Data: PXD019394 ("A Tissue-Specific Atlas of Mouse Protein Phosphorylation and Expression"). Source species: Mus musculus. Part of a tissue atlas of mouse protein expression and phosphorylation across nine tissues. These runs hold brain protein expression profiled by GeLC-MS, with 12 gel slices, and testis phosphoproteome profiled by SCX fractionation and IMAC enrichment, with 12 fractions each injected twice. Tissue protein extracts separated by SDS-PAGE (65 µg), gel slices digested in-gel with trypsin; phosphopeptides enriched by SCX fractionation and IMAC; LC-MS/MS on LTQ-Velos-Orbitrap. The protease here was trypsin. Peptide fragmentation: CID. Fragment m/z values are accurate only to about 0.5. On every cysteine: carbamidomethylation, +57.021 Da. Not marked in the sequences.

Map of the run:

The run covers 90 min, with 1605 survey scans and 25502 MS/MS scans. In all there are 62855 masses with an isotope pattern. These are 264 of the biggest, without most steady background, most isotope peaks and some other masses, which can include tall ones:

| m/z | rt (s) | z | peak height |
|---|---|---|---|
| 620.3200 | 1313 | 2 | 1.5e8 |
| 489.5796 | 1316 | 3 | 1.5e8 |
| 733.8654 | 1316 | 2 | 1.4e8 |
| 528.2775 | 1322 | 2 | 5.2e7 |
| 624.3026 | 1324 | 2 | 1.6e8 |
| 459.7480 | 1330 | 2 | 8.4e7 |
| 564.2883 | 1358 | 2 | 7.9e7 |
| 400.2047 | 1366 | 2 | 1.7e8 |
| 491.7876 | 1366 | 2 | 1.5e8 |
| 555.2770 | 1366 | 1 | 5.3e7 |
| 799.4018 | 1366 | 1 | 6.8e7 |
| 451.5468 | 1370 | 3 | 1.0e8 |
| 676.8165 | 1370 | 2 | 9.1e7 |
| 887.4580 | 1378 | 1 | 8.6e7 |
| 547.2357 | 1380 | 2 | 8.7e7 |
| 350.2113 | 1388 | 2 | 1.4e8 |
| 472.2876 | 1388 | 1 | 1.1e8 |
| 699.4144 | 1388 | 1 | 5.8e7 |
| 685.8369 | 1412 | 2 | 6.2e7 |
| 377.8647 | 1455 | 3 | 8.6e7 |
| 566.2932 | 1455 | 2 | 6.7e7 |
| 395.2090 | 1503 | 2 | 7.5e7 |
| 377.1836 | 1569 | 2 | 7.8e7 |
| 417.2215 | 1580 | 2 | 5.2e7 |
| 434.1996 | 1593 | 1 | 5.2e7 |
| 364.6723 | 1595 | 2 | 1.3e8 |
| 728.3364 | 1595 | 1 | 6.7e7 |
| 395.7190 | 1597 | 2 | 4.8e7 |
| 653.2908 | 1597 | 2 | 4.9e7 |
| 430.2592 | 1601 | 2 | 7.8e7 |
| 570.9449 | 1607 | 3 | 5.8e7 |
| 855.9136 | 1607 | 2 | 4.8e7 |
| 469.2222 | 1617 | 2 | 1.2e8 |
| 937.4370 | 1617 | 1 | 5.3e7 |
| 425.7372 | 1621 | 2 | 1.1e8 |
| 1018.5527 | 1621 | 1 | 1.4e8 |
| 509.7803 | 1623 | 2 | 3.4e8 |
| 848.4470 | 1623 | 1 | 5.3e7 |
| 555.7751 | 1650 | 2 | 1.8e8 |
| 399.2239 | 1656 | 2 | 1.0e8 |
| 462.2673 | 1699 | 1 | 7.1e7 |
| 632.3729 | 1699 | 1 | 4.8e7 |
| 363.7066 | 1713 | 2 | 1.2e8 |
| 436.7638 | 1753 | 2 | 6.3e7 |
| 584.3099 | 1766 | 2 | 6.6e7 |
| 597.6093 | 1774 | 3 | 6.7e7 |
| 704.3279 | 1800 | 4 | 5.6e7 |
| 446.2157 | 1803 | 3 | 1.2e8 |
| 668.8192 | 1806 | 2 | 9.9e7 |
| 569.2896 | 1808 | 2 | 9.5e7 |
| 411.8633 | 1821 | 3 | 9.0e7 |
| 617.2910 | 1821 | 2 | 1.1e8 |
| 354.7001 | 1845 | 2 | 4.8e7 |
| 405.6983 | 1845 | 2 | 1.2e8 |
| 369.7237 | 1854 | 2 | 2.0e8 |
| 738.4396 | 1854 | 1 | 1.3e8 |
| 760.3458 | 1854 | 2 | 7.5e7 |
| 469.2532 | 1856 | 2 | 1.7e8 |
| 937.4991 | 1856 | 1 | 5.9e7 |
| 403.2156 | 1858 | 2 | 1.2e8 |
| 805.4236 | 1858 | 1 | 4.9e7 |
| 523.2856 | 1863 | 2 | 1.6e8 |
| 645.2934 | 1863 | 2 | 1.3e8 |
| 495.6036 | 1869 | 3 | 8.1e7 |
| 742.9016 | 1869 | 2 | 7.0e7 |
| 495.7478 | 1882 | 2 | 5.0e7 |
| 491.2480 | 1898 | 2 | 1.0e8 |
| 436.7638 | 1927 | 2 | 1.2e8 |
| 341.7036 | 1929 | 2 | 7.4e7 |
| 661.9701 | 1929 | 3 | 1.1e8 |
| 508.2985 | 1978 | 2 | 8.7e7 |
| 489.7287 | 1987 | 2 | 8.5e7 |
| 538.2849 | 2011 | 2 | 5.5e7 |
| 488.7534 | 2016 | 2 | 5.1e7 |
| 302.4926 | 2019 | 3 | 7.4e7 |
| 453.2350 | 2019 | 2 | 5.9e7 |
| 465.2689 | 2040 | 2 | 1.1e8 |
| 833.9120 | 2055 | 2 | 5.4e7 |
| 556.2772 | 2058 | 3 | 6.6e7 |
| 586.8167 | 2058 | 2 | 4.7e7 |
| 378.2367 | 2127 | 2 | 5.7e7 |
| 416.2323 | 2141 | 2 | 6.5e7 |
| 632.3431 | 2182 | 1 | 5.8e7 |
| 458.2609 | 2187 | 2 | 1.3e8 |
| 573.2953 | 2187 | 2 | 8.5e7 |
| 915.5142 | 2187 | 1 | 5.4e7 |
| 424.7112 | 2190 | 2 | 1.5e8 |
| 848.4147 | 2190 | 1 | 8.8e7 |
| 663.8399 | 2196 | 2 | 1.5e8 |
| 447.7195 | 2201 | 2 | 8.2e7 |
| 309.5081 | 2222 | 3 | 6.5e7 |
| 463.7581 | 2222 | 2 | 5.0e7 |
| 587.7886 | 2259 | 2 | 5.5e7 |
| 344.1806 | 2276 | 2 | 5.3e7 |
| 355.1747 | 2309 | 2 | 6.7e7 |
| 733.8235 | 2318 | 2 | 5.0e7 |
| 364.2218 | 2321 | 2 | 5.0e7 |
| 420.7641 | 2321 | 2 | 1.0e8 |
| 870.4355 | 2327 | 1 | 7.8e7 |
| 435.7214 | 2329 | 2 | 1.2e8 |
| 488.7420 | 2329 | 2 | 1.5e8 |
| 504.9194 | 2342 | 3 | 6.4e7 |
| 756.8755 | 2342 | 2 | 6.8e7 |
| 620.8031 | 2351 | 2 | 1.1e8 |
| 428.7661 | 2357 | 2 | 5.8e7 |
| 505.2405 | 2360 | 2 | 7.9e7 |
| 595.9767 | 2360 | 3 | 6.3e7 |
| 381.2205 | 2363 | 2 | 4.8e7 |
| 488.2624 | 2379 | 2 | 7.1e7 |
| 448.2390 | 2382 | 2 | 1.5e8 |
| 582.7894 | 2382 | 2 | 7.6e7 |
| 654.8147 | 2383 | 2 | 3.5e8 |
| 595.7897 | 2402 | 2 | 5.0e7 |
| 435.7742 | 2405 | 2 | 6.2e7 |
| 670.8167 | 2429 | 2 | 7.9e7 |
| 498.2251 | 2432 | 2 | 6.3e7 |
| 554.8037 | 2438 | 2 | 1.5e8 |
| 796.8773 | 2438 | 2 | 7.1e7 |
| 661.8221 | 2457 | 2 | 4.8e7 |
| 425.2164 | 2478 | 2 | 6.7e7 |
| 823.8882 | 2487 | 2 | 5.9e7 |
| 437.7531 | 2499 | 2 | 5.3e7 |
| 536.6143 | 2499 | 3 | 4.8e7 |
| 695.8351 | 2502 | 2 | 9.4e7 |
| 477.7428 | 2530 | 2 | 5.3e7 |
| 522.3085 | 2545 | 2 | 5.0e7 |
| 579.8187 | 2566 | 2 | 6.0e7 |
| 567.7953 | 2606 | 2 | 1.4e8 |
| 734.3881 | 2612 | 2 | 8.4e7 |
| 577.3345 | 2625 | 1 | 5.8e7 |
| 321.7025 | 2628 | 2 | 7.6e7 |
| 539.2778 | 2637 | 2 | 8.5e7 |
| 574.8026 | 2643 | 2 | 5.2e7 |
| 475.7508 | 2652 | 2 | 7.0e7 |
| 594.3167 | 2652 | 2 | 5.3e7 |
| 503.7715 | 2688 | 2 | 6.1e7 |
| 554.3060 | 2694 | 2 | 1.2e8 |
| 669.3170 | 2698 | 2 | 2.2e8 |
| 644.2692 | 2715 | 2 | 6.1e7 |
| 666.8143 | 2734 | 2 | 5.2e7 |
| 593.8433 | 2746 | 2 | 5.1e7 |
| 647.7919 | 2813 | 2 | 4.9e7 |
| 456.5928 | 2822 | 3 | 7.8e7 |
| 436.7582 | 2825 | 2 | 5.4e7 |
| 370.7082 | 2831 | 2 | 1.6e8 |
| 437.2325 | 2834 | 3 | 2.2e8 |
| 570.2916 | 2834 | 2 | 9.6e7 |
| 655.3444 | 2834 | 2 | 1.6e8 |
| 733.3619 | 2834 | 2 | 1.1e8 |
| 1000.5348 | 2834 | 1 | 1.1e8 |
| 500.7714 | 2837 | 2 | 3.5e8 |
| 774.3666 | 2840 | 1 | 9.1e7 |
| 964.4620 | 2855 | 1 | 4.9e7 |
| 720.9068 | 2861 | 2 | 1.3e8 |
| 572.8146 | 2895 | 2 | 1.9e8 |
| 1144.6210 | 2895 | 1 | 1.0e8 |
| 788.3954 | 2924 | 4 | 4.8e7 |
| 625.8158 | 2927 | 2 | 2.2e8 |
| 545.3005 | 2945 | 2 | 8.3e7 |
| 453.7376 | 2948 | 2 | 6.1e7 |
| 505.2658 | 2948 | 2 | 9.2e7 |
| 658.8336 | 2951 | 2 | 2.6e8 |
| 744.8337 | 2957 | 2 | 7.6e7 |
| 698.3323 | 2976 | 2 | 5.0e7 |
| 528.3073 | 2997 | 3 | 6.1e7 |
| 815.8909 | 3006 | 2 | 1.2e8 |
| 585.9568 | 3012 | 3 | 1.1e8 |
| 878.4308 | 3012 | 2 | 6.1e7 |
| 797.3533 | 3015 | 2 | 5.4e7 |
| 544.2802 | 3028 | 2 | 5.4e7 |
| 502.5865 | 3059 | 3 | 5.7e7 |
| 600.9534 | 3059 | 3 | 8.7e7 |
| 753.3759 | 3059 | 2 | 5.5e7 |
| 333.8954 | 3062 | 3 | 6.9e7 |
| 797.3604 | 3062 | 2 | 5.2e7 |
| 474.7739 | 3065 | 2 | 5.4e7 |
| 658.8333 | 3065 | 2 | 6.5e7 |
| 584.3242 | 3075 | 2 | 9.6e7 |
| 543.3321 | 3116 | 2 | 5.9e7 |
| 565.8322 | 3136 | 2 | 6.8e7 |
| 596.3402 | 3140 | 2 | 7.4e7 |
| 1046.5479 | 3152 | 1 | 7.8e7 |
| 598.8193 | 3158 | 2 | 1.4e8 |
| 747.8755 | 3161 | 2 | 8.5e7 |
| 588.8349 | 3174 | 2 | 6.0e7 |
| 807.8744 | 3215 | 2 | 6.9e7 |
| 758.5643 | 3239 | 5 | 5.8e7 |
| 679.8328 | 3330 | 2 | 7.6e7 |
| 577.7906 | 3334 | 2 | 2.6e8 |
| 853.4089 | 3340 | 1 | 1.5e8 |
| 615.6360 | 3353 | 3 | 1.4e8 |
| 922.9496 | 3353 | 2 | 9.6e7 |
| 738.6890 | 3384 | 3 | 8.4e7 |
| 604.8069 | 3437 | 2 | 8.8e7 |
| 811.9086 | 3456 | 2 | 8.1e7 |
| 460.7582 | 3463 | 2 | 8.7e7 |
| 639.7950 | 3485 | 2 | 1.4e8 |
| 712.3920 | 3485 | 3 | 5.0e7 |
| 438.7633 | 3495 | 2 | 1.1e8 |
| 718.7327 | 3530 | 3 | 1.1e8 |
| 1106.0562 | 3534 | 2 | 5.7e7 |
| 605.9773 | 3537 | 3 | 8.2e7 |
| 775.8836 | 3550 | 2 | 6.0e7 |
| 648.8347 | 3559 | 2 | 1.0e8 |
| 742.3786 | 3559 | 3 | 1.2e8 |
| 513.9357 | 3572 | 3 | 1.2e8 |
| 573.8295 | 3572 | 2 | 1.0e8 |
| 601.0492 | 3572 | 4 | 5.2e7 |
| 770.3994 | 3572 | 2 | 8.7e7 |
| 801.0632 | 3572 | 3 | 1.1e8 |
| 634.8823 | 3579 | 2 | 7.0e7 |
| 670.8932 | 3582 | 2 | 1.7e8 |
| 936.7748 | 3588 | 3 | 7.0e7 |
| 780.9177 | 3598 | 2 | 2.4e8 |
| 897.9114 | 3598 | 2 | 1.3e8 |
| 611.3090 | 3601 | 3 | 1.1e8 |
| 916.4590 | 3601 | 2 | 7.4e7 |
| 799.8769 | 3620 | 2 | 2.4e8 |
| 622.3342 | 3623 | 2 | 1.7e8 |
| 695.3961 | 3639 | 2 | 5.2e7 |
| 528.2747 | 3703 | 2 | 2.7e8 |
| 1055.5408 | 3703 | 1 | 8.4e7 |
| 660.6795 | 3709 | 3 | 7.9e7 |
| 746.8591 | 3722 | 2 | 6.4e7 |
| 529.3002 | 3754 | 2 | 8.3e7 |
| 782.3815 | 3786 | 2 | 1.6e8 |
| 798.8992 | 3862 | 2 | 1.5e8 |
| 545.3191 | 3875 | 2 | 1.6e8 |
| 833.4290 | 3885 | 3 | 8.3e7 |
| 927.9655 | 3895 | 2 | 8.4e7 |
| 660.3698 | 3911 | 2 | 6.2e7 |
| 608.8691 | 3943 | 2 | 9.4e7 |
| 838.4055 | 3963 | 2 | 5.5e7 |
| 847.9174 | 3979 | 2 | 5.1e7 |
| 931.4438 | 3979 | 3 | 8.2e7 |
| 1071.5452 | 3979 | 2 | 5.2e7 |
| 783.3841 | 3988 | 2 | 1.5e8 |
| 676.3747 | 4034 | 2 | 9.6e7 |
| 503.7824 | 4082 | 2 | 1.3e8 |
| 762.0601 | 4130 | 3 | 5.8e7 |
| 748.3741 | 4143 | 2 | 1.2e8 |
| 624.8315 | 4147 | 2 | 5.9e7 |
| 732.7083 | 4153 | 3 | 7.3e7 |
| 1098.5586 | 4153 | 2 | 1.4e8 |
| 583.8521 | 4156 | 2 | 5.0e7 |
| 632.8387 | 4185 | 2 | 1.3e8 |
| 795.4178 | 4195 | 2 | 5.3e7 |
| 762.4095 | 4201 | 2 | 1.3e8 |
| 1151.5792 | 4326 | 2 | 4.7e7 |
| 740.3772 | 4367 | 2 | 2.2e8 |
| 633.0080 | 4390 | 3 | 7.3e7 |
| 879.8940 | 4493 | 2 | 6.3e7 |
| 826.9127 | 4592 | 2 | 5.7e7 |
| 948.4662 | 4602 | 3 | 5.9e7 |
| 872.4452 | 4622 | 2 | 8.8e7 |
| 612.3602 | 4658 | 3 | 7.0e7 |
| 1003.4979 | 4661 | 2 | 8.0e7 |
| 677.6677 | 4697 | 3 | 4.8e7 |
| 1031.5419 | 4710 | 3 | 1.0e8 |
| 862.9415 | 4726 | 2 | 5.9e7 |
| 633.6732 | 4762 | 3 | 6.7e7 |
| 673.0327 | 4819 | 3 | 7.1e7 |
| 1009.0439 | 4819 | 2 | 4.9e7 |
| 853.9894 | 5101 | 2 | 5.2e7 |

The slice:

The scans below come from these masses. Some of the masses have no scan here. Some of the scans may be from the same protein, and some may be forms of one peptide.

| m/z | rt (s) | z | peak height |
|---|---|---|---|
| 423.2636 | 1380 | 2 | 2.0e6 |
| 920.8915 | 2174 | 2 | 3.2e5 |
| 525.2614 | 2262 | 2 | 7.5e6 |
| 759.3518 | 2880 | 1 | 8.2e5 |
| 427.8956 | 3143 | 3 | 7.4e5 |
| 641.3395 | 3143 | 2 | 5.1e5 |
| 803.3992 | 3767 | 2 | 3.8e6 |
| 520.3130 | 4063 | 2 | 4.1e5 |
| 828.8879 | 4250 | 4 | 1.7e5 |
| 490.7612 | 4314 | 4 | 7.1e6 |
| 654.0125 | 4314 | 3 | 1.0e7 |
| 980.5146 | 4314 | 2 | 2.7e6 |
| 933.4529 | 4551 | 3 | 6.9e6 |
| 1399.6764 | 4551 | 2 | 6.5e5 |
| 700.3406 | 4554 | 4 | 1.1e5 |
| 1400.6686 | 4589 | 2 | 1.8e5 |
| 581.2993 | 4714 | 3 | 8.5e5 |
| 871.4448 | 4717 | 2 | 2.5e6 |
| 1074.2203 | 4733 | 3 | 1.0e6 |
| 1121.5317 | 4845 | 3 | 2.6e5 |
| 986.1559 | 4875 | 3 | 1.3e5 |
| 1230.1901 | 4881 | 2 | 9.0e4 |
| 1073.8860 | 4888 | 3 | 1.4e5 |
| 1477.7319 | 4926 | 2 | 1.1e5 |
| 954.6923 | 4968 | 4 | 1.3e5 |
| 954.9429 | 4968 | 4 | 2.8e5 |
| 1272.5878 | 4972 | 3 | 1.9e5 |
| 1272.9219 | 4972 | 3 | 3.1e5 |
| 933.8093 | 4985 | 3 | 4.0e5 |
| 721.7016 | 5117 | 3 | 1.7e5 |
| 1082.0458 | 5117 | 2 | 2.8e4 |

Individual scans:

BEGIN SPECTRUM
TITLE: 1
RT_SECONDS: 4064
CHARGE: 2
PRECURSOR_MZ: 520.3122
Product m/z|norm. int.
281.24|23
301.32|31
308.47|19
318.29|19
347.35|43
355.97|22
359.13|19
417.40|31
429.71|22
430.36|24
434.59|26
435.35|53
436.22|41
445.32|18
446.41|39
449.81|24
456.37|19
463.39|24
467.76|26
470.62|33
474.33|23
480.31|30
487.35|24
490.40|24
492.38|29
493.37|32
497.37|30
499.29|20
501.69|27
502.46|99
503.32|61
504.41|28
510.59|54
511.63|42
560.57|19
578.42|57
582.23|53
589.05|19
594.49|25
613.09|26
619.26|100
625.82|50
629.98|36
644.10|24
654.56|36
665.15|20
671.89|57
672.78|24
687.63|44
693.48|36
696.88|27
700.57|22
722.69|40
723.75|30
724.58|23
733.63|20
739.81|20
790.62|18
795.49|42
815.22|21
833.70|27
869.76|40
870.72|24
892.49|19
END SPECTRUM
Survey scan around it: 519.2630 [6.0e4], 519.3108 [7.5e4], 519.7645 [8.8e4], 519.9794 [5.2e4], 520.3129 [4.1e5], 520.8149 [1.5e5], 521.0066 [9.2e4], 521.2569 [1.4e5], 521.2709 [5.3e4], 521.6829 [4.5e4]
Ranked matches:
1. GLFYLVTVK (0.90)
Peak assignments: b3 = 318.29; y3 = 347.35; y7^2 = 435.35; y4 = 446.41; b4-18 = 463.39; b5 = 594.49; b6 = 693.48; y6 = 722.69; y7 = 869.76; y7+i = 870.72

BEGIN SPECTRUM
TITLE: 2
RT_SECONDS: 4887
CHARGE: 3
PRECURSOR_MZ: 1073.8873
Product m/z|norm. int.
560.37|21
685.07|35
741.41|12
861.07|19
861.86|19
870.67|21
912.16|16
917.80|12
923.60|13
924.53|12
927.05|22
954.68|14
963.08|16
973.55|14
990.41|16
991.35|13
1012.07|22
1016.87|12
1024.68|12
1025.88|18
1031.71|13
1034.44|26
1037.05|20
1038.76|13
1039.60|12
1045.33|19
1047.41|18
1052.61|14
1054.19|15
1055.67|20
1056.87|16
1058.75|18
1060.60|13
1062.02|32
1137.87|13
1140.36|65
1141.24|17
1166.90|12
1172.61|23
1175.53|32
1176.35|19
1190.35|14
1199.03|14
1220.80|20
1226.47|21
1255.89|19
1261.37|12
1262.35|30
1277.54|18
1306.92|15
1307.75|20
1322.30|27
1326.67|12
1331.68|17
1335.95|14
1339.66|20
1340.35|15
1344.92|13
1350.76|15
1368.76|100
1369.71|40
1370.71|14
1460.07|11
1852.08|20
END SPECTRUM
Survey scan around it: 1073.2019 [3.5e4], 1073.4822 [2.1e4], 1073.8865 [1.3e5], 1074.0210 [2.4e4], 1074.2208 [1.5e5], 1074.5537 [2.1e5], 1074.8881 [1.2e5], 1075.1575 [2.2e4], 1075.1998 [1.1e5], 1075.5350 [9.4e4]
Ranked matches:
1. EVTVLGVATAPTQVLSN[+0.9840]GIPVSNFTYSPDNK (0.75)
2. EVTVLGVATAPTQ[+0.9840]VLSNGIPVSNFTYSPDNK (0.10)
Peak assignments for the leading candidate: y5 = 560.37; y12^2 = 685.07; y13^2 = 741.41; b18-18^2 = 861.07; b9 = 870.67; b19-18^2 = 917.80; b10-18 = 923.60; b21^2 = 1024.68; b11 = 1038.76; y21^2 = 1140.36; y10 = 1172.61; y22^2 = 1175.53; b24^2 = 1199.03; y23^2 = 1226.47; y26^2 = 1339.66; y12-18 = 1350.76; y12 = 1368.76; y12+i = 1369.71; b19 = 1852.08

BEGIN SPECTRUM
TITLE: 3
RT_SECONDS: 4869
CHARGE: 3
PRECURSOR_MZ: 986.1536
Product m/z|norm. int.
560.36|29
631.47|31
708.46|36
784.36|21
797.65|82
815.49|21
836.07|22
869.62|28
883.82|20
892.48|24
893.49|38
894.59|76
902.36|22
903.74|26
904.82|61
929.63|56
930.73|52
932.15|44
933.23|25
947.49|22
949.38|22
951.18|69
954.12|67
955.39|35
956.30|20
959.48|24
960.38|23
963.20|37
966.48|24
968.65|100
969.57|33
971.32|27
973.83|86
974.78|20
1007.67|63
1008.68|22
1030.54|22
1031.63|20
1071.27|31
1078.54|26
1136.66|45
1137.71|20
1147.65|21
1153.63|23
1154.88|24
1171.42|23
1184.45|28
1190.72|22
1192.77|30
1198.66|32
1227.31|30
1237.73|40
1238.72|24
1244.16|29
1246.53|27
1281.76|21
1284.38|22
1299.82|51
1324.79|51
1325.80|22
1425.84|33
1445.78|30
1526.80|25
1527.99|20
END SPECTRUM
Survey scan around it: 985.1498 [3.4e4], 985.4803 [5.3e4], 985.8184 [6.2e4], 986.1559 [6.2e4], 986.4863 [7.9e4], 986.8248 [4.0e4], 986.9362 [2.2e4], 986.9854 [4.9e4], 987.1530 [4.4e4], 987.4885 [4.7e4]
Ranked matches:
1. LLTMEINPDYAAITQQM[+15.9949]LDFAGLQDK selected as M+1 (0.85)
2. anything else (0.15)
Peak assignments: y5 = 560.36; y6 = 631.47; b7 = 815.49; y16^2 = 883.82; y8 = 893.49; b16^2 = 902.36; b17-18^2 = 966.48; y19^2 = 1071.27; y10 = 1153.63; y21^2 = 1184.45; b10 = 1190.72; b21^2 = 1198.66; b22^2 = 1227.31; y11 = 1281.76; b13 = 1445.78

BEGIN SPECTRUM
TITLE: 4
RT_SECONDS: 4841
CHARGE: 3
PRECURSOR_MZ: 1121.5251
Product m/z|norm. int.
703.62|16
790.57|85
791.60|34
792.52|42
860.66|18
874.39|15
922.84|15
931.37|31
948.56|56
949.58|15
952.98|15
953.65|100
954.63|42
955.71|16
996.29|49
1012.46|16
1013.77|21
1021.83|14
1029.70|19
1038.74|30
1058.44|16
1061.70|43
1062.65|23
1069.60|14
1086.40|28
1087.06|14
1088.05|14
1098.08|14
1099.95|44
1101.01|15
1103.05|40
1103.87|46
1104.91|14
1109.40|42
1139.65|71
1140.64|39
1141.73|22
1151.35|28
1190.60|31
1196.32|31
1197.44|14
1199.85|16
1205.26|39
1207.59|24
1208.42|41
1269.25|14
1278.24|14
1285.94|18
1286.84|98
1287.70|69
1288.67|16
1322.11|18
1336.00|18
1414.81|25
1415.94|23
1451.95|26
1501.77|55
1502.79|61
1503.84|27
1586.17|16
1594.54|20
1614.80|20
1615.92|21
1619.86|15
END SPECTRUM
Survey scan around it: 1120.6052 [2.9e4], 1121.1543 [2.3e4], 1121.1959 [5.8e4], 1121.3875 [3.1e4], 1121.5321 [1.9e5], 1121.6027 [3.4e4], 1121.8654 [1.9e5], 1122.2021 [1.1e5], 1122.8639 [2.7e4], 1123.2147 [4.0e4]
Ranked matches:
1. GDDKYNVGVIEEN[+0.9840]WQLSQFWYSQDTALR (0.35)
2. GDDKYNVGVIEENWQLSQFWYSQDTALR selected as M+1 (0.30)
3. GDDKYNVGVIEENWQ[+0.9840]LSQFWYSQDTALR (0.15)
4. GDDKYNVGVIEENWQLSQ[+0.9840]FWYSQDTALR (0.05)
5. anything else (0.15)
Peak assignments for the leading candidate: y6 = 703.62; y7 = 790.57; y7+i = 791.60; b7 = 792.52; b9 = 948.56; b9+i = 949.58; y8 = 953.65; y8+i = 954.63; y16-18^2 = 1013.77; b10 = 1061.70; b10+i = 1062.65; y17^2 = 1087.06; y9 = 1139.65; y9+i = 1140.64; b11 = 1190.60; y19^2 = 1208.42; y10 = 1286.84; y10+i = 1287.70; y22^2 = 1336.00; y11 = 1414.81; y11+i = 1415.94; y12 = 1501.77; b25^2 = 1502.79; y13 = 1614.80; y13+i = 1615.92

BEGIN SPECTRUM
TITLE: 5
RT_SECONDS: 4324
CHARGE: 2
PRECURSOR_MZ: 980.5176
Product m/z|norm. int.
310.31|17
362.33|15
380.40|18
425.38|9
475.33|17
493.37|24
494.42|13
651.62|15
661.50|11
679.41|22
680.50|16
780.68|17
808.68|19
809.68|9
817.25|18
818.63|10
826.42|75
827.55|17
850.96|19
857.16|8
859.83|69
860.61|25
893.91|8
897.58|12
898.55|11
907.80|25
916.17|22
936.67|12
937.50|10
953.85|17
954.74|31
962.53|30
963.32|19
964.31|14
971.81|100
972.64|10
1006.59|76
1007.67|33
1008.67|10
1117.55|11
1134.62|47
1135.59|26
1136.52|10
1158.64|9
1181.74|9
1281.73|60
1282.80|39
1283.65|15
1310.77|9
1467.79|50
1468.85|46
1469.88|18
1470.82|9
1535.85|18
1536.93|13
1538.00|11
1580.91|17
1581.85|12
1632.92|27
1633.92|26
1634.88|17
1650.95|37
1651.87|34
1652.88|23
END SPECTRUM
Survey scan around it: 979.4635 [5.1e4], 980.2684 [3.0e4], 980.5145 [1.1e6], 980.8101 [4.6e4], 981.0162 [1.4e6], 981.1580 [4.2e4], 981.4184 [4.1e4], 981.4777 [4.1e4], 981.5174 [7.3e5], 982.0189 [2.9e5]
Ranked matches:
1. EIHLWFKPEELIDYK (0.99)
Peak assignments: y2 = 310.31; b3-18 = 362.33; y3 = 425.38; b4-18 = 475.33; b4 = 493.37; b5-18 = 661.50; b5 = 679.41; b6 = 826.42; b6+i = 827.55; y13^2 = 859.83; y14^2 = 916.17; b7 = 954.74; parent-18^2 = 971.81; y8 = 1006.59; y8+i = 1007.67; y9 = 1134.62; y9+i = 1135.59; y10 = 1281.73; y10+i = 1282.80; y11 = 1467.79; y11+i = 1468.85; b12 = 1535.85; b12+i = 1536.93; y12 = 1580.91; y12+i = 1581.85; b13-18 = 1632.92; b13 = 1650.95; b13+i = 1651.87

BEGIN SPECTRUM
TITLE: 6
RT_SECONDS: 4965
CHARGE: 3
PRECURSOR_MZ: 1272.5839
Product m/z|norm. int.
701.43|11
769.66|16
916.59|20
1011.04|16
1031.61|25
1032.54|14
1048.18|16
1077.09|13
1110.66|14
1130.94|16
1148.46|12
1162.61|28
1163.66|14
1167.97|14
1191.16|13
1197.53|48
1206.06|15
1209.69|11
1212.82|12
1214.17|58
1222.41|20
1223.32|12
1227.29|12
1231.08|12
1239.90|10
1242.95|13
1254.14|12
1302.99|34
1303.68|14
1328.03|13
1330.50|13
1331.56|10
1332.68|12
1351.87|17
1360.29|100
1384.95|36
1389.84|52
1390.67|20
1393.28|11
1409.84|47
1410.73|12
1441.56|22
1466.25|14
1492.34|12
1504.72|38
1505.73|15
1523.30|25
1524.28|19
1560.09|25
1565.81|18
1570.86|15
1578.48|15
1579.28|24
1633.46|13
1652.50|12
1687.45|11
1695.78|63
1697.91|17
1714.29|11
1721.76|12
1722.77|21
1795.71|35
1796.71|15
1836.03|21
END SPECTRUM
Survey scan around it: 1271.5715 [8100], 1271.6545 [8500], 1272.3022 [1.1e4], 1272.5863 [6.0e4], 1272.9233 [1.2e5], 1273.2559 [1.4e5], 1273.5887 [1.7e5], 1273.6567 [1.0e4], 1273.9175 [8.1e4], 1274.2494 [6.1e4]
Ranked matches:
1. LISLSEQNLVDCSHAQGNQGCN[+0.9840]GGLMDFAFQYIK (0.95)
Peak assignments: y7 = 916.59; y18^2 = 1011.04; y8 = 1031.61; y8+i = 1032.54; b19^2 = 1048.18; y20^2 = 1110.66; y9 = 1162.61; y9+i = 1163.66; y32^3 = 1197.53; b11 = 1212.82; b22^2 = 1214.17; b23^2 = 1242.95; y23^2 = 1302.99; y11 = 1332.68; y24^2 = 1360.29; y12 = 1389.84; y12+i = 1390.67; b26^2 = 1393.28; y25^2 = 1409.84; y26^2 = 1466.25; y13 = 1504.72; y13+i = 1505.73; y27^2 = 1523.30; b29^2 = 1560.09; b30^2 = 1633.46; y15 = 1721.76; y32^2 = 1795.71

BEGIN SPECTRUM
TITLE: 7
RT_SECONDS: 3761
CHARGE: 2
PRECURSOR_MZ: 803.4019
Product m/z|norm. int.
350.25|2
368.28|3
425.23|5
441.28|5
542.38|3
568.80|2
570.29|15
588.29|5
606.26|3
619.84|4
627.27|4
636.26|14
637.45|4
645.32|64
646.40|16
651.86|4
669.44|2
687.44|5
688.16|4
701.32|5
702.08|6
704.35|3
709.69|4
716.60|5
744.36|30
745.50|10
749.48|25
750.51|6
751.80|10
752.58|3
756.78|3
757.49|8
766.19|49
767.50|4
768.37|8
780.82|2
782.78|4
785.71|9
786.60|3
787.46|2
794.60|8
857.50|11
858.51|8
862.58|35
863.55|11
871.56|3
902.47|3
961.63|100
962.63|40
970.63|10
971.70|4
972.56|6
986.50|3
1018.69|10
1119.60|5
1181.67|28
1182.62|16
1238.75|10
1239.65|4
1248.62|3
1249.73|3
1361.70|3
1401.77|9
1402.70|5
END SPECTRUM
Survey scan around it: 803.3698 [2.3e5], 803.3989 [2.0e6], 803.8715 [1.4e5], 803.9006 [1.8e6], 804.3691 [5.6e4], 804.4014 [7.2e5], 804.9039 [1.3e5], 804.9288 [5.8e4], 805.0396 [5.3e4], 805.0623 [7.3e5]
Ranked matches:
1. NLDHGVLLVGYGYEG (0.99)
Peak assignments: y3-18 = 350.25; y3 = 368.28; y4 = 425.23; y5-18 = 570.29; y5 = 588.29; y6-18 = 627.27; b6 = 636.26; b6+i = 637.45; y6 = 645.32; y6+i = 646.40; y7 = 744.36; y7+i = 745.50; b7 = 749.48; b7+i = 750.51; b14^2 = 766.19; parent-18^2 = 794.60; y8 = 857.50; b8 = 862.58; b8+i = 863.55; b9 = 961.63; b9+i = 962.63; y9 = 970.63; y9+i = 971.70; b10 = 1018.69; b11 = 1181.67; b11+i = 1182.62; b12 = 1238.75; b12+i = 1239.65; b13 = 1401.77; b13+i = 1402.70

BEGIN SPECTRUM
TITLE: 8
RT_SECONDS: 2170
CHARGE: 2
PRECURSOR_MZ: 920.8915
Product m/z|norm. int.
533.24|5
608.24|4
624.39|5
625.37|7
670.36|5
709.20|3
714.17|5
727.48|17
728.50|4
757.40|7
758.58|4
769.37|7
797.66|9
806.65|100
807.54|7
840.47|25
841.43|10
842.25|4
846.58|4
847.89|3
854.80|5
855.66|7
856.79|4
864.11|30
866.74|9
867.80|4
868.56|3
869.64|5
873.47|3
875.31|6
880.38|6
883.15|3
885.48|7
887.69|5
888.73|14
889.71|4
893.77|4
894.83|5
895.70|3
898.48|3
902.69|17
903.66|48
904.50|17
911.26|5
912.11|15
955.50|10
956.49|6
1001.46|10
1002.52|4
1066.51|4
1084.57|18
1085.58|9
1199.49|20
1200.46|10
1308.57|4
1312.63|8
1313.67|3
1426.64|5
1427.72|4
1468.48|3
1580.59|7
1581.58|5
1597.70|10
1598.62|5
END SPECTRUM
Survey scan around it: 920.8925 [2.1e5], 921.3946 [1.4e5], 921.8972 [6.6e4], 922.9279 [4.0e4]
Ranked matches:
1. NN[+0.9840]GQNLDEDLGHCEPK (0.85)
2. NNGQ[+0.9840]NLDEDLGHCEPK (0.05)
Peak assignments for the leading candidate: y4 = 533.24; b6-18 = 624.39; b6-17 = 625.37; y5 = 670.36; y6 = 727.48; y6+i = 728.50; b7 = 757.40; b7+i = 758.58; y14-18^2 = 797.66; y14^2 = 806.65; y7 = 840.47; y7+i = 841.43; y15^2 = 864.11; parent-18^2 = 912.11; y8 = 955.50; y8+i = 956.49; b9 = 1001.46; b9+i = 1002.52; y9-18 = 1066.51; y9 = 1084.57; y9+i = 1085.58; y10 = 1199.49; y10+i = 1200.46; b12 = 1308.57; y11 = 1312.63; y11+i = 1313.67; y12 = 1426.64; y12+i = 1427.72; b14-17 = 1580.59; b14-17+i = 1581.58; b14 = 1597.70; b14+i = 1598.62

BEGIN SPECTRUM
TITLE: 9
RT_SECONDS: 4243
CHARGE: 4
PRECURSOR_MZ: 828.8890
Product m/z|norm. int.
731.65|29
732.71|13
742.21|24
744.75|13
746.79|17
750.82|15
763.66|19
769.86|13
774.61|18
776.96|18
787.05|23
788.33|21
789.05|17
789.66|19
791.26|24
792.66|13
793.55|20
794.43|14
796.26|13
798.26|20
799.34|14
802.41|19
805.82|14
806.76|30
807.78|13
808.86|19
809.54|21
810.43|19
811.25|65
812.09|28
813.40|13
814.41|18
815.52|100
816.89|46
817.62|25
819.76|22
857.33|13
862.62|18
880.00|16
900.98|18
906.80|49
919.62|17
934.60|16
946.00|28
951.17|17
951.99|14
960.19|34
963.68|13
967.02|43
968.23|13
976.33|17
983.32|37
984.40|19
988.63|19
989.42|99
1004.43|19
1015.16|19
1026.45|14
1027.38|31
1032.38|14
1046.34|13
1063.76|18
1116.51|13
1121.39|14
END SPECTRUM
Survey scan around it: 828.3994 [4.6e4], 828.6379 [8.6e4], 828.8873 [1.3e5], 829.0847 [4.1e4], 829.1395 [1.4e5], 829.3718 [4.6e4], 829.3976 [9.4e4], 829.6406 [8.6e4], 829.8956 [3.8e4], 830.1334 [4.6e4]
Ranked matches: no peptide assigned

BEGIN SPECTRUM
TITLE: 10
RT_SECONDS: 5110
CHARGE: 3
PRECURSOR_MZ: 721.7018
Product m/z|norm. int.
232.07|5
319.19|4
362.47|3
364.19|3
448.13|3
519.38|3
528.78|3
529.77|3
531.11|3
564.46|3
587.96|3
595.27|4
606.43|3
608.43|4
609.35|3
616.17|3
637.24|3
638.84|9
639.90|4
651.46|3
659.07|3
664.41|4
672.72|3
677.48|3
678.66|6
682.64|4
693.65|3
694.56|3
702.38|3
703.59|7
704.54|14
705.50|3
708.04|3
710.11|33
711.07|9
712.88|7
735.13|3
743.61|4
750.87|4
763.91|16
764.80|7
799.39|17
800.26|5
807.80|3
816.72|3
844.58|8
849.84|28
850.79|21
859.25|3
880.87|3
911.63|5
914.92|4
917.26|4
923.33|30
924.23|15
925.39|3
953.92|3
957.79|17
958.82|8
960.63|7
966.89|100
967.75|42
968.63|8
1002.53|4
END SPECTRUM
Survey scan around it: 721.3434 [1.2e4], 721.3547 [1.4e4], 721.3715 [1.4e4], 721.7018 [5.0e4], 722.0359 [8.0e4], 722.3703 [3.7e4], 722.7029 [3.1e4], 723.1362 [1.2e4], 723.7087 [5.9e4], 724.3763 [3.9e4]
Ranked matches:
1. CASFTAGIVEAVLTHSGFPAK (0.99)
Peak assignments: b3 = 319.19; y5 = 519.38; y11^2 = 564.46; y6 = 606.43; y13^2 = 678.66; y14^2 = 735.13; y7 = 743.61; y15^2 = 763.91; y16^2 = 799.39; y8 = 844.58; y17^2 = 849.84; y18^2 = 923.33; y9 or y19-18^2 = 957.79; y19^2 = 966.89

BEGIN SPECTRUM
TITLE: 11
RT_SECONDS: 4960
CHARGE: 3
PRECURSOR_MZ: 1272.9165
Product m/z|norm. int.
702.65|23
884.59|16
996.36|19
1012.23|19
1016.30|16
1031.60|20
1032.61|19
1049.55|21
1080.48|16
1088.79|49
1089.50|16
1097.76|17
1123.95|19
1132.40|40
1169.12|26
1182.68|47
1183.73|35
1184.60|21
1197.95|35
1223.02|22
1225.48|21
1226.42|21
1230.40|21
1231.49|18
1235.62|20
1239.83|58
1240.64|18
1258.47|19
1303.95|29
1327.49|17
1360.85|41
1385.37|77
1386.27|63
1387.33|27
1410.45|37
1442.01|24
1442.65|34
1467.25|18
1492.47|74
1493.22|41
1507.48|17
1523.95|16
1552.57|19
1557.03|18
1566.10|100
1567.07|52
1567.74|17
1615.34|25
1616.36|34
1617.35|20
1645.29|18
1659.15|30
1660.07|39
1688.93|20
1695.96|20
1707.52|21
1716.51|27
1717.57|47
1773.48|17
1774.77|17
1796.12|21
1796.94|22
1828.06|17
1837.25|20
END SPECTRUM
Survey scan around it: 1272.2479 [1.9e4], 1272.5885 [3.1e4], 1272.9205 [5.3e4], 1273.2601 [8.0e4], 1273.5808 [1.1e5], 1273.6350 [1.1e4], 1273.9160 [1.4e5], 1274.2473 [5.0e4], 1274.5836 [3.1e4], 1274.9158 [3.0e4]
Ranked matches:
1. LISLSEQNLVDCSHAQGNQGCN[+0.9840]GGLMDFAFQ[+0.9840]YIK (0.15)
2. LISLSEQNLVDCSHAQGN[+0.9840]QGCN[+0.9840]GGLMDFAFQYIK (0.15)
3. LISLSEQNLVDCSHAQ[+0.9840]GNQGCN[+0.9840]GGLMDFAFQYIK (0.10)
4. LISLSEQNLVDCSHAQGNQ[+0.9840]GCN[+0.9840]GGLMDFAFQYIK (0.05)
5. anything else (0.55)
Peak assignments for the leading candidate: y27^3 = 1016.30; b10 = 1097.76; y32^3 = 1197.95; y22^2 = 1223.02; y33^3 = 1235.62; b25^2 = 1327.49; y24^2 = 1360.85; y25^2 = 1410.45; y27^2 = 1523.95; b31-18^2 = 1688.93; y30^2 = 1695.96; y32^2 = 1796.12

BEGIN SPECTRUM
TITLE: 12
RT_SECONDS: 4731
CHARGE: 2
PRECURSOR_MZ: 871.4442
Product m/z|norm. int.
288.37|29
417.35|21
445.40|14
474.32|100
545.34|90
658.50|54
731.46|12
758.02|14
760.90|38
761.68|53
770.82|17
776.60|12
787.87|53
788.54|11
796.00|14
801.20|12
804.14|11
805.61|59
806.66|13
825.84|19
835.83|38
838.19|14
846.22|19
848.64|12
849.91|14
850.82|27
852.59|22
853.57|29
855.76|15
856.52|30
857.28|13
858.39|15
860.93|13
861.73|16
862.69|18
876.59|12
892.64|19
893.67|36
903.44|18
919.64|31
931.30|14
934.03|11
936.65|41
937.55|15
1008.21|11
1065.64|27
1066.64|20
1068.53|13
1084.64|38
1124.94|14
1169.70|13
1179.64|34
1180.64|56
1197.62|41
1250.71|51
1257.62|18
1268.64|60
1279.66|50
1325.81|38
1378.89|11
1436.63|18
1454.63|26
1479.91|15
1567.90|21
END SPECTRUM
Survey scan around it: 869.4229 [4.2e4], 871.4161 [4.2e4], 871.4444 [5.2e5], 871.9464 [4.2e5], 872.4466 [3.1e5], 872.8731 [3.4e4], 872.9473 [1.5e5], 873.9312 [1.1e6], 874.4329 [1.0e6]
Ranked matches:
1. VYTVVDEMFLAGEIR (0.99)
Peak assignments: y2 = 288.37; y3 = 417.35; b4-18 = 445.40; y4 = 474.32; y5 = 545.34; y6 = 658.50; b7-18 or y7-17 = 788.54; y7 = 805.61; y7+i = 806.66; parent-18^2 = 862.69; y8 = 936.65; y9 = 1065.64; b9 = 1084.64; a10 = 1169.70; b10-18 = 1179.64; y10 = 1180.64; b10 = 1197.62; b11-18 = 1250.71; b11 = 1268.64; y11 = 1279.66; b12 = 1325.81; y12 = 1378.89; b13-18 = 1436.63; b13 = 1454.63; y13 = 1479.91; b14 = 1567.90

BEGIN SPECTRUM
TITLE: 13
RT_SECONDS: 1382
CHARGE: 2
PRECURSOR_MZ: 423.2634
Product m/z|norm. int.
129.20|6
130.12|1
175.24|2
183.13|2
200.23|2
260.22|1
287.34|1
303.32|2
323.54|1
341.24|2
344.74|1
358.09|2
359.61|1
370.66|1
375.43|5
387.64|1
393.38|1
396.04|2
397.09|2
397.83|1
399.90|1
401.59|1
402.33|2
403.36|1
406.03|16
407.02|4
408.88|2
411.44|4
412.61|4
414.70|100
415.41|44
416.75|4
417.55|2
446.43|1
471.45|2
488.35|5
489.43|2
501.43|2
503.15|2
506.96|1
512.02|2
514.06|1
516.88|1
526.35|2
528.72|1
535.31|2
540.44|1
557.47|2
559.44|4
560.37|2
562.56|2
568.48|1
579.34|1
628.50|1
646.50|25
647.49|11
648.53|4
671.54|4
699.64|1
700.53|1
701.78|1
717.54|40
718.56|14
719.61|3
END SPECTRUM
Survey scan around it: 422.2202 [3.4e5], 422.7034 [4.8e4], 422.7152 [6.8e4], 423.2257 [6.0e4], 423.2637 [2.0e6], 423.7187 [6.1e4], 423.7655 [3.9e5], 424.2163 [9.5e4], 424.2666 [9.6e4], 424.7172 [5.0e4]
Ranked matches:
1. KASAISIR (0.99)
Peak assignments: b2 = 200.23; y3 = 375.43; parent-18^2 = 414.70; y4 = 488.35; y5 = 559.44; y5+i = 560.37; y6 = 646.50; y6+i = 647.49; b7 = 671.54; y7 = 717.54; y7+i = 718.56

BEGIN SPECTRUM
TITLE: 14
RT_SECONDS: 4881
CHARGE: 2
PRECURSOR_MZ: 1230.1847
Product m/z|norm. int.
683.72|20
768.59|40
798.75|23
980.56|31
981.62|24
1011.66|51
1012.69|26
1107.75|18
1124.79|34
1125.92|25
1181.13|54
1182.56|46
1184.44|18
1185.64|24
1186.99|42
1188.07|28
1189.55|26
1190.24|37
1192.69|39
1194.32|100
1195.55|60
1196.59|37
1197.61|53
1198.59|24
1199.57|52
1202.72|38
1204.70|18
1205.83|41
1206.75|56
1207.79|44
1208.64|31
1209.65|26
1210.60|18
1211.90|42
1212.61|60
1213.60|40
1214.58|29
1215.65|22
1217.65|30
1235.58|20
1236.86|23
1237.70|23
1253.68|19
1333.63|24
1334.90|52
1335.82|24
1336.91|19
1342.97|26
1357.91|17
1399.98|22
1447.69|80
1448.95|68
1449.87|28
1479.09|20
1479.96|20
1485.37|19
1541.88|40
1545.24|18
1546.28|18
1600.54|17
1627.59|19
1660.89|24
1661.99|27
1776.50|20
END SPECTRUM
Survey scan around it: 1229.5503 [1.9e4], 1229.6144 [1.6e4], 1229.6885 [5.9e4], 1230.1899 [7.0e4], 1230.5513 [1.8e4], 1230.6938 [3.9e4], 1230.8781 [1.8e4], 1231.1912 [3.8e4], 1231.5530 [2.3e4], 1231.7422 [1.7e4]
Ranked matches:
1. KGTVLLADNVIVPGTPDFLAYVR selected as M+1 (0.55)
2. KGTVLLADN[+0.9840]VIVPGTPDFLAYVR (0.25)
3. anything else (0.20)
Peak assignments for the leading candidate: b7 = 683.72; y6 = 768.59; b8 = 798.75; y8 = 980.56; y8+i = 981.62; b10 = 1011.66; b10+i = 1012.69; b11-17 = 1107.75; b11 = 1124.79; b11+i = 1125.92; b12-18 = 1205.83; y11 = 1235.58; y12 = 1334.90; y12+i = 1335.82; y13 = 1447.69; b15 = 1479.09; b15+i = 1479.96; y15 = 1660.89; y15+i = 1661.99

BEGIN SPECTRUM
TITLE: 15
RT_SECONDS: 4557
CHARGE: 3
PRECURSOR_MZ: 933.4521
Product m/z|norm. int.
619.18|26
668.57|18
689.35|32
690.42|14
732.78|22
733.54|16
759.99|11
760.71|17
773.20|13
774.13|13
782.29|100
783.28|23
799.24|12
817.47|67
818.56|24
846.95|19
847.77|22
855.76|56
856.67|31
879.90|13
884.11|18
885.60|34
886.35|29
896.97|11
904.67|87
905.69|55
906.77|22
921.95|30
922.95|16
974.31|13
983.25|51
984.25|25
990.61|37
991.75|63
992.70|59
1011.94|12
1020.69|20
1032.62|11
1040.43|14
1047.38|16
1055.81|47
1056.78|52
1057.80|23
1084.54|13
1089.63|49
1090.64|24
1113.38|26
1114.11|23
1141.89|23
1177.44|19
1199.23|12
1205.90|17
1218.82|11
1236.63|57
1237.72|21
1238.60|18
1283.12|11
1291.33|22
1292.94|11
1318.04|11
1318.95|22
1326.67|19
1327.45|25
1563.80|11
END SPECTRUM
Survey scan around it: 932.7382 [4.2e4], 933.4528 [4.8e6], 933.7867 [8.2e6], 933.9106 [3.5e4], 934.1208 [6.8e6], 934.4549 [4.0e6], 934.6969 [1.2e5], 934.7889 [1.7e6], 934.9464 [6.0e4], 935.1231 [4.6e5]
Ranked matches:
1. SGPFGQIFRPDNFVFGQSGAGNNWAK (0.99)
Peak assignments: y13^2 = 668.57; y6 = 689.35; y6+i = 690.42; b13^2 or y14-18^2 = 732.78; b14-18^2 = 773.20; b14^2 = 782.29; y15^2 = 799.24; y8 = 817.47; y8+i = 818.56; b15^2 = 855.76; b16^2 = 884.11; y24^3 = 885.60; y18^2 = 983.25; b9 = 990.61; b18^2 = 991.75; y10 = 1032.62; b20^2 = 1055.81; y19^2 = 1056.78; y11 = 1089.63; y11+i = 1090.64; y20^2 = 1113.38; y21^2 = 1177.44; y22^2 = 1205.90; y12 = 1236.63; y12+i = 1237.72; b24^2 = 1291.33; b25^2 = 1326.67

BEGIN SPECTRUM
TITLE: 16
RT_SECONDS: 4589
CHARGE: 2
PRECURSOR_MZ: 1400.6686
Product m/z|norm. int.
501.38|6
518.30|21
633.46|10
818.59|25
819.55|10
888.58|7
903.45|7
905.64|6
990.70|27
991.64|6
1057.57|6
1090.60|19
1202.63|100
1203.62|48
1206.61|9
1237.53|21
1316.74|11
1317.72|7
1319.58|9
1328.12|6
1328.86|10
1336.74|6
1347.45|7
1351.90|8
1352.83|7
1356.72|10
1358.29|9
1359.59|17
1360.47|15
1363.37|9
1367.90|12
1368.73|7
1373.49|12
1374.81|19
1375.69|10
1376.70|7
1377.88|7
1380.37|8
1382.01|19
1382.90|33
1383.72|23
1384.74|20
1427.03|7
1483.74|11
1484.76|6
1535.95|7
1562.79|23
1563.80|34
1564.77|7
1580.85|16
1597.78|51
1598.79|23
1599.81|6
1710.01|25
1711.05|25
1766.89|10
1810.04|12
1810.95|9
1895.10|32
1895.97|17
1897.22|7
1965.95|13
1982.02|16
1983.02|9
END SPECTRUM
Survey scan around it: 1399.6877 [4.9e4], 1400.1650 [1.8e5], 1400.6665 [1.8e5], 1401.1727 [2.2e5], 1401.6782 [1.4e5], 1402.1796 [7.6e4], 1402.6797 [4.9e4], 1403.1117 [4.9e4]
Ranked matches:
1. SGPFGQIFRPDNFVFGQSGAGN[+0.9840]NWAK selected as M+1 (0.90)
Peak assignments: y4-17 = 501.38; y4 = 518.30; y5 = 633.46; y8 = 818.59; y8+i = 819.55; y9-17 = 888.58; b9 = 990.70; b9+i = 991.64; y11 = 1090.60; b11 = 1202.63; b11+i = 1203.62; y12 = 1237.53; b12 = 1316.74; b12+i = 1317.72; y24^2 = 1328.12; y13 = 1336.74; y25^2 = 1356.72; y14 = 1483.74; y14+i = 1484.76; b14 = 1562.79; y15-17 = 1580.85; y15 = 1597.78; y15+i = 1598.79; b15 = 1710.01; b15+i = 1711.05; b16 = 1766.89; y17 = 1810.04; y17+i = 1810.95; b17 = 1895.10; b17+i = 1895.97; y18 = 1965.95; b18 = 1982.02; b18+i = 1983.02

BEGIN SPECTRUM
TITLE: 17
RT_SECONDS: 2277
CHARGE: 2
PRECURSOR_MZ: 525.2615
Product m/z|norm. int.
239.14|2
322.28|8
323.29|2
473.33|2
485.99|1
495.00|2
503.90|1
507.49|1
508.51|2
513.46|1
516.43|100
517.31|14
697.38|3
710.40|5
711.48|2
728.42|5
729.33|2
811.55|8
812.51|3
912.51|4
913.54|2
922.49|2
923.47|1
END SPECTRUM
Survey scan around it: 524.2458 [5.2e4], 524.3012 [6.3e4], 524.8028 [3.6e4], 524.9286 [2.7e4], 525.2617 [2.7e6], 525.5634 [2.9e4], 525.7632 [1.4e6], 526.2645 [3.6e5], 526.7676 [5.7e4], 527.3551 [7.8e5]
Ranked matches:
1. HTNFVEFR (0.80)
2. anything else (0.20)
Peak assignments: b2 = 239.14; y2 = 322.28; parent-18^2 = 516.43; y5 = 697.38; b6-18 = 710.40; b6 = 728.42; b6+i = 729.33; y6 = 811.55; y6+i = 812.51; y7 = 912.51; y7+i = 913.54

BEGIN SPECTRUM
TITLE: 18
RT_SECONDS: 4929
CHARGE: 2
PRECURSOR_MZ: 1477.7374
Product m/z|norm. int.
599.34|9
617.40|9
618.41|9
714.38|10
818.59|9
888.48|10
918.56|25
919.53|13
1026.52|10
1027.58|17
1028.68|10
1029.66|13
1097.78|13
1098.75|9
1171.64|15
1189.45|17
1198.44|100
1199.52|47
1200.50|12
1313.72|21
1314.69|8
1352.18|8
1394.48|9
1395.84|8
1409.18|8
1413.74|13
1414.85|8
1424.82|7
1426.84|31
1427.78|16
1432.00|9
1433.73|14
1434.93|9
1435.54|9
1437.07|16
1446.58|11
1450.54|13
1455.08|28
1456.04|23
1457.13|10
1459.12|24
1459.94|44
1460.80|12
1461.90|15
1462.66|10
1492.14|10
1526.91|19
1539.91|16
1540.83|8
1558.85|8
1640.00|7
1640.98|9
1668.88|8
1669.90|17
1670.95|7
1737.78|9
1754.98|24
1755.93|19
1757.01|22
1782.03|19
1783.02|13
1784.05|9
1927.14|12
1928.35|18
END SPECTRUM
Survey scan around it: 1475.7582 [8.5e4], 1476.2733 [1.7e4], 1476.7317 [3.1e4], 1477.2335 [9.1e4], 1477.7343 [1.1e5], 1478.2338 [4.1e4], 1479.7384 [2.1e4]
Ranked matches:
1. KEIEVDSSPSVLEILDTAGTEQFASMR selected as M+2 (0.90)
Peak assignments: b5 = 599.34; b6 = 714.38; b8 = 888.48; y9 = 1026.52; b11 = 1171.64; y11 = 1198.44; y11+i = 1199.52; y12 = 1313.72; y12+i = 1314.69; b13-18 = 1395.84; b13 = 1413.74; b13+i = 1414.85; y13 = 1426.84; y13+i = 1427.78; b14 = 1526.91; y14 = 1539.91; y14+i = 1540.83; b15 = 1640.00; b15+i = 1640.98; y15 = 1668.88; b16 = 1754.98; b16+i = 1755.93; y16 = 1782.03; y16+i = 1783.02; b18 = 1927.14

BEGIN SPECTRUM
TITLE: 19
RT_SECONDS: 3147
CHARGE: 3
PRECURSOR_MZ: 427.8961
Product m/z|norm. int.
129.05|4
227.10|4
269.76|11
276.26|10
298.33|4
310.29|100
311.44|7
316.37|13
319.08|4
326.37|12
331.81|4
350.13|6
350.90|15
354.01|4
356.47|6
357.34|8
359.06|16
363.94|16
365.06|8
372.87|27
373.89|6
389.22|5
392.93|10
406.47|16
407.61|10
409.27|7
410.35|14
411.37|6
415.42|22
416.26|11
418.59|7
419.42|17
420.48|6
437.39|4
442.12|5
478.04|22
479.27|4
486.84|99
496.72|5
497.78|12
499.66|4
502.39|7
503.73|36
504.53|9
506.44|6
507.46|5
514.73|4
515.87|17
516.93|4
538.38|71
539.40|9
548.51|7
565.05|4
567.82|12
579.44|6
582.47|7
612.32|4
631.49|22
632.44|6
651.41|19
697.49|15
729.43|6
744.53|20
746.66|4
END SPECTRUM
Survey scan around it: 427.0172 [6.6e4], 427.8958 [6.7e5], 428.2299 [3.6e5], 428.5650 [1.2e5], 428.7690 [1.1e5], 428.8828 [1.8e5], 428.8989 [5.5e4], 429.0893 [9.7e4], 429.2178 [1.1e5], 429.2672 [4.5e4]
Ranked matches:
1. FKPEELIDYK (0.99)
Peak assignments: y4^2 = 269.76; b2 = 276.26; y2 = 310.29; b5^2 = 316.37; y5^2 = 326.37; b6-18^2 = 363.94; b6^2 = 372.87; b8-18^2 = 478.04; b8^2 = 486.84; b4 = 502.39; y8^2 = 503.73; y4 = 538.38; y4+i = 539.40; y9^2 = 567.82; b5 = 631.49; b5+i = 632.44; y5 = 651.41; b6 = 744.53

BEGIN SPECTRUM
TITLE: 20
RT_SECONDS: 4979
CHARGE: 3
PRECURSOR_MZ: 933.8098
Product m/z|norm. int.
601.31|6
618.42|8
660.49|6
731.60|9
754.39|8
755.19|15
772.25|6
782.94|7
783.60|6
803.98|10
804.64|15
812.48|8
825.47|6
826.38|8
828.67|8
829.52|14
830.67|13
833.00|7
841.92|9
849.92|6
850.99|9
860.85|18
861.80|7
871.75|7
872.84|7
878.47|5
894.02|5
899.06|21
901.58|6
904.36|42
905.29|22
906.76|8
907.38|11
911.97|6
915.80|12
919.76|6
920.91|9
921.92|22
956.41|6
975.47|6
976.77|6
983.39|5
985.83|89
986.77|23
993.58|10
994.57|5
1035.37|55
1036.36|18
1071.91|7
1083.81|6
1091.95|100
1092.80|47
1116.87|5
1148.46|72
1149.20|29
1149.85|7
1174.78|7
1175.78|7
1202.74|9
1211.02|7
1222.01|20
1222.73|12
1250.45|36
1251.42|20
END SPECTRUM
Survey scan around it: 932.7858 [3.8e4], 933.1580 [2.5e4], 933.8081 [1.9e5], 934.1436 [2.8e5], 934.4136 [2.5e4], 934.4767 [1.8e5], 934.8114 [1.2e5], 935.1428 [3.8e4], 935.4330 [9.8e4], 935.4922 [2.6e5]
Ranked matches:
1. NGQGFILVYSLVN[+0.9840]QQSFQDIKPM[+15.9949]R (0.30)
2. N[+0.9840]GQGFILVYSLVNQQSFQDIKPM[+15.9949]R (0.25)
3. NGQGFILVYSLVNQQ[+0.9840]SFQDIKPM[+15.9949]R (0.15)
4. NGQGFILVYSLVNQ[+0.9840]QSFQDIKPM[+15.9949]R (0.10)
5. anything else (0.20)
Peak assignments for the leading candidate: y5 = 660.49; y12^2 = 755.19; y13^2 = 804.64; b8-17 = 812.48; b8 = 829.52; y14^2 = 860.85; y15^2 = 904.36; b9-17 = 975.47; y16^2 = 985.83; y17^2 = 1035.37; y18^2 = 1091.95; y19^2 = 1148.46; y20^2 = 1222.01; y21^2 = 1250.45

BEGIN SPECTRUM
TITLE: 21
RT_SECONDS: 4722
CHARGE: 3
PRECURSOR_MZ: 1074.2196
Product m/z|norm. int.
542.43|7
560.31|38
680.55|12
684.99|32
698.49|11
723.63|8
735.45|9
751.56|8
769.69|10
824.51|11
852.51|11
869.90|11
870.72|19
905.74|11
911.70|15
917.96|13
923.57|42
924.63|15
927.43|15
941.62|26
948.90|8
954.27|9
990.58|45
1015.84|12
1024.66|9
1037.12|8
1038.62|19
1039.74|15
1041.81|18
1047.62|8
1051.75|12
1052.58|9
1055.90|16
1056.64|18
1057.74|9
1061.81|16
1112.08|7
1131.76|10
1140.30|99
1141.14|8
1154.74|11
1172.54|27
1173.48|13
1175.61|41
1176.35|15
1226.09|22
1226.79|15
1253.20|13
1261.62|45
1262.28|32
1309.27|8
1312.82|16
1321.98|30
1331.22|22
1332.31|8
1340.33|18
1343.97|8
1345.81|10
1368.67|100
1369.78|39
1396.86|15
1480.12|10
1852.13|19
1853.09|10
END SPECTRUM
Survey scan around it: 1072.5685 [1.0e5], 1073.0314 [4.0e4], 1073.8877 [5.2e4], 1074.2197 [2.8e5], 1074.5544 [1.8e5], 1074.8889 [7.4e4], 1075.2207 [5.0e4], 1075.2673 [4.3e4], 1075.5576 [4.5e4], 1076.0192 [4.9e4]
Ranked matches:
1. EVTVLGVATAPTQVLSN[+0.9840]GIPVSNFTYSPDNK selected as M+1 (0.85)
2. anything else (0.15)
Peak assignments: b5 = 542.43; y5 = 560.31; y12^2 = 684.99; b7 = 698.49; b8-18 = 751.56; y7 = 824.51; b9-18 = 852.51; b18^2 = 869.90; b10-18 = 923.57; b10-18+i = 924.63; y17^2 = 927.43; b10 = 941.62; b21-18^2 = 1015.84; b21^2 = 1024.66; b11 = 1038.62; b11+i = 1039.74; y21^2 = 1140.30; y10 = 1172.54; y10+i = 1173.48; y22^2 = 1175.61; y23^2 = 1226.09; y24^2 = 1261.62; b26-18^2 = 1321.98; y12 = 1368.67; y12+i = 1369.78; b19 = 1852.13; b19+i = 1853.09

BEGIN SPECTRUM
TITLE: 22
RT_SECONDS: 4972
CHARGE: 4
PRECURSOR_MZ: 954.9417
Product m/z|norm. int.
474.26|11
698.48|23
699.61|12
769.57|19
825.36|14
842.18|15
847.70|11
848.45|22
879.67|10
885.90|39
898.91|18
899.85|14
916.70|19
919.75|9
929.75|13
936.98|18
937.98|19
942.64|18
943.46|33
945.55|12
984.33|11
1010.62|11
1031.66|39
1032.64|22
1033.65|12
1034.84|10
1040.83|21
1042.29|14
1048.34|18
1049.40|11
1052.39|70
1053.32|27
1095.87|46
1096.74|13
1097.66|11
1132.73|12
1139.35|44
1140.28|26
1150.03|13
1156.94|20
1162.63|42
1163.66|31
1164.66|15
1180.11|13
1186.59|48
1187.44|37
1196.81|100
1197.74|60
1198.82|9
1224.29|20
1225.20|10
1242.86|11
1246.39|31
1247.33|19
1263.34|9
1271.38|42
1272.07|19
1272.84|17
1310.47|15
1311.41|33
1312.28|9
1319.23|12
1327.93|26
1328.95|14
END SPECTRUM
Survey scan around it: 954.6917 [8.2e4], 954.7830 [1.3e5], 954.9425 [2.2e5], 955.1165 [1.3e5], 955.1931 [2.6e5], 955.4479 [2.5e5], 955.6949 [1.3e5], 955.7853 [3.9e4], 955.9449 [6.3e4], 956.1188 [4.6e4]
Ranked matches:
1. LISLSEQNLVDCSHAQ[+0.9840]GNQGCN[+0.9840]GGLMDFAFQYIK (0.20)
2. LISLSEQNLVDCSHAQGNQGCN[+0.9840]GGLMDFAFQYIK selected as M+1 (0.15)
3. LISLSEQNLVDCSHAQGN[+0.9840]QGCN[+0.9840]GGLMDFAFQYIK (0.15)
4. LISLSEQNLVDCSHAQGN[+0.9840]QGCNGGLMDFAFQYIK selected as M+1 (0.10)
5. anything else (0.40)
Peak assignments for the leading candidate: y5 = 698.48; y5+i = 699.61; y6 = 769.57; y7 = 916.70; y8 = 1031.66; y8+i = 1032.64; y9 = 1162.63; y9+i = 1163.66; b25-18^2 = 1319.23

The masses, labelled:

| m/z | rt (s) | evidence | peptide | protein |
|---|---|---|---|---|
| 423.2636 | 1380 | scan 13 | KASAISIR | Pcnp |
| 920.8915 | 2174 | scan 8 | NN[+0.9840]GQNLDEDLGHCEPK (site uncertain) | Grpel1 |
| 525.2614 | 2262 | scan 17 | HTNFVEFR (uncertain) | Ap2s1, if the peptide is right |
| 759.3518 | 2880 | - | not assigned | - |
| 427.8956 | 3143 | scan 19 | FKPEELIDYK | Nme2 |
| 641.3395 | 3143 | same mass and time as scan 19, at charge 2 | FKPEELIDYK | Nme2 |
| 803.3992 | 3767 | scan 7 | NLDHGVLLVGYGYEG | Ctsl |
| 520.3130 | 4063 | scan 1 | GLFYLVTVK | Hemk2 |
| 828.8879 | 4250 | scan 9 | not assigned | - |
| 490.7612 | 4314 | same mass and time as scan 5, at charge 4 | EIHLWFKPEELIDYK | Nme2 |
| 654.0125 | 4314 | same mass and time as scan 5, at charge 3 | EIHLWFKPEELIDYK | Nme2 |
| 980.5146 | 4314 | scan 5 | EIHLWFKPEELIDYK | Nme2 |
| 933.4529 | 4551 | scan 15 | SGPFGQIFRPDNFVFGQSGAGNNWAK | Tubb4b (or a close relative) |
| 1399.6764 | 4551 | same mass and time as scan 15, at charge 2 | SGPFGQIFRPDNFVFGQSGAGNNWAK | Tubb4b (or a close relative) |
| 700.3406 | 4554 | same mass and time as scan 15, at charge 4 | SGPFGQIFRPDNFVFGQSGAGNNWAK | Tubb4b (or a close relative) |
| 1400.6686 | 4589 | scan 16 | SGPFGQIFRPDNFVFGQSGAGN[+0.9840]NWAK selected as M+1 | Tubb4b (or a close relative) |
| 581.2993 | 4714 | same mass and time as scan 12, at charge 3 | VYTVVDEMFLAGEIR | Ap2s1 |
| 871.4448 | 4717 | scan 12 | VYTVVDEMFLAGEIR | Ap2s1 |
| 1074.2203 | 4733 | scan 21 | EVTVLGVATAPTQVLSN[+0.9840]GIPVSNFTYSPDNK selected as M+1 | Gaa |
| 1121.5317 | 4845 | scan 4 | GDDKYNVGVIEEN[+0.9840]WQLSQFWYSQDTALR (modification uncertain) | Eef1akmt1 |
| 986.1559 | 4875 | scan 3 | LLTMEINPDYAAITQQM[+15.9949]LDFAGLQDK selected as M+1 | Comt |
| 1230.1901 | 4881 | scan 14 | KGTVLLADNVIVPGTPDFLAYVR selected as M+1 (uncertain) | Comt, if the peptide is right |
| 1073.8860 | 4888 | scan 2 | EVTVLGVATAPTQVLSN[+0.9840]GIPVSNFTYSPDNK (site uncertain) | Gaa |
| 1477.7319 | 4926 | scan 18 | KEIEVDSSPSVLEILDTAGTEQFASMR selected as M+2 | Rap2b (or a close relative) |
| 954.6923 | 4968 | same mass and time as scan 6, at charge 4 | LISLSEQNLVDCSHAQGNQGCN[+0.9840]GGLMDFAFQYIK | Ctsl |
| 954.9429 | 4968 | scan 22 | LISLSEQNLVDCSHAQ[+0.9840]GNQGCN[+0.9840]GGLMDFAFQYIK (only a guess) | Ctsl, if the peptide is right |
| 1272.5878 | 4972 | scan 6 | LISLSEQNLVDCSHAQGNQGCN[+0.9840]GGLMDFAFQYIK | Ctsl |
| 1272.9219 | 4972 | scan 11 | LISLSEQNLVDCSHAQGNQGCN[+0.9840]GGLMDFAFQ[+0.9840]YIK (only a guess) | Ctsl, if the peptide is right |
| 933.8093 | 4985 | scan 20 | NGQGFILVYSLVN[+0.9840]QQSFQDIKPM[+15.9949]R (only a guess) | Rap2b (or a close relative), if the peptide is right |
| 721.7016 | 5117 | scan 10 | CASFTAGIVEAVLTHSGFPAK | Trappc5 |
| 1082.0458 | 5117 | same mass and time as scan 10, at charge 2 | CASFTAGIVEAVLTHSGFPAK | Trappc5 |

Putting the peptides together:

- Scans 5 and 19: 2 peptides of Nucleoside diphosphate kinase B (Nme2, Q01768). These scans cover residues 129-143 of its 152 residues.
- Scans 6 and 7: 2 peptides of Procathepsin L (Ctsl, P06797). These scans cover residues 158-191 and 273-287 of its 334 residues. Scans 11 and 22 may belong here too.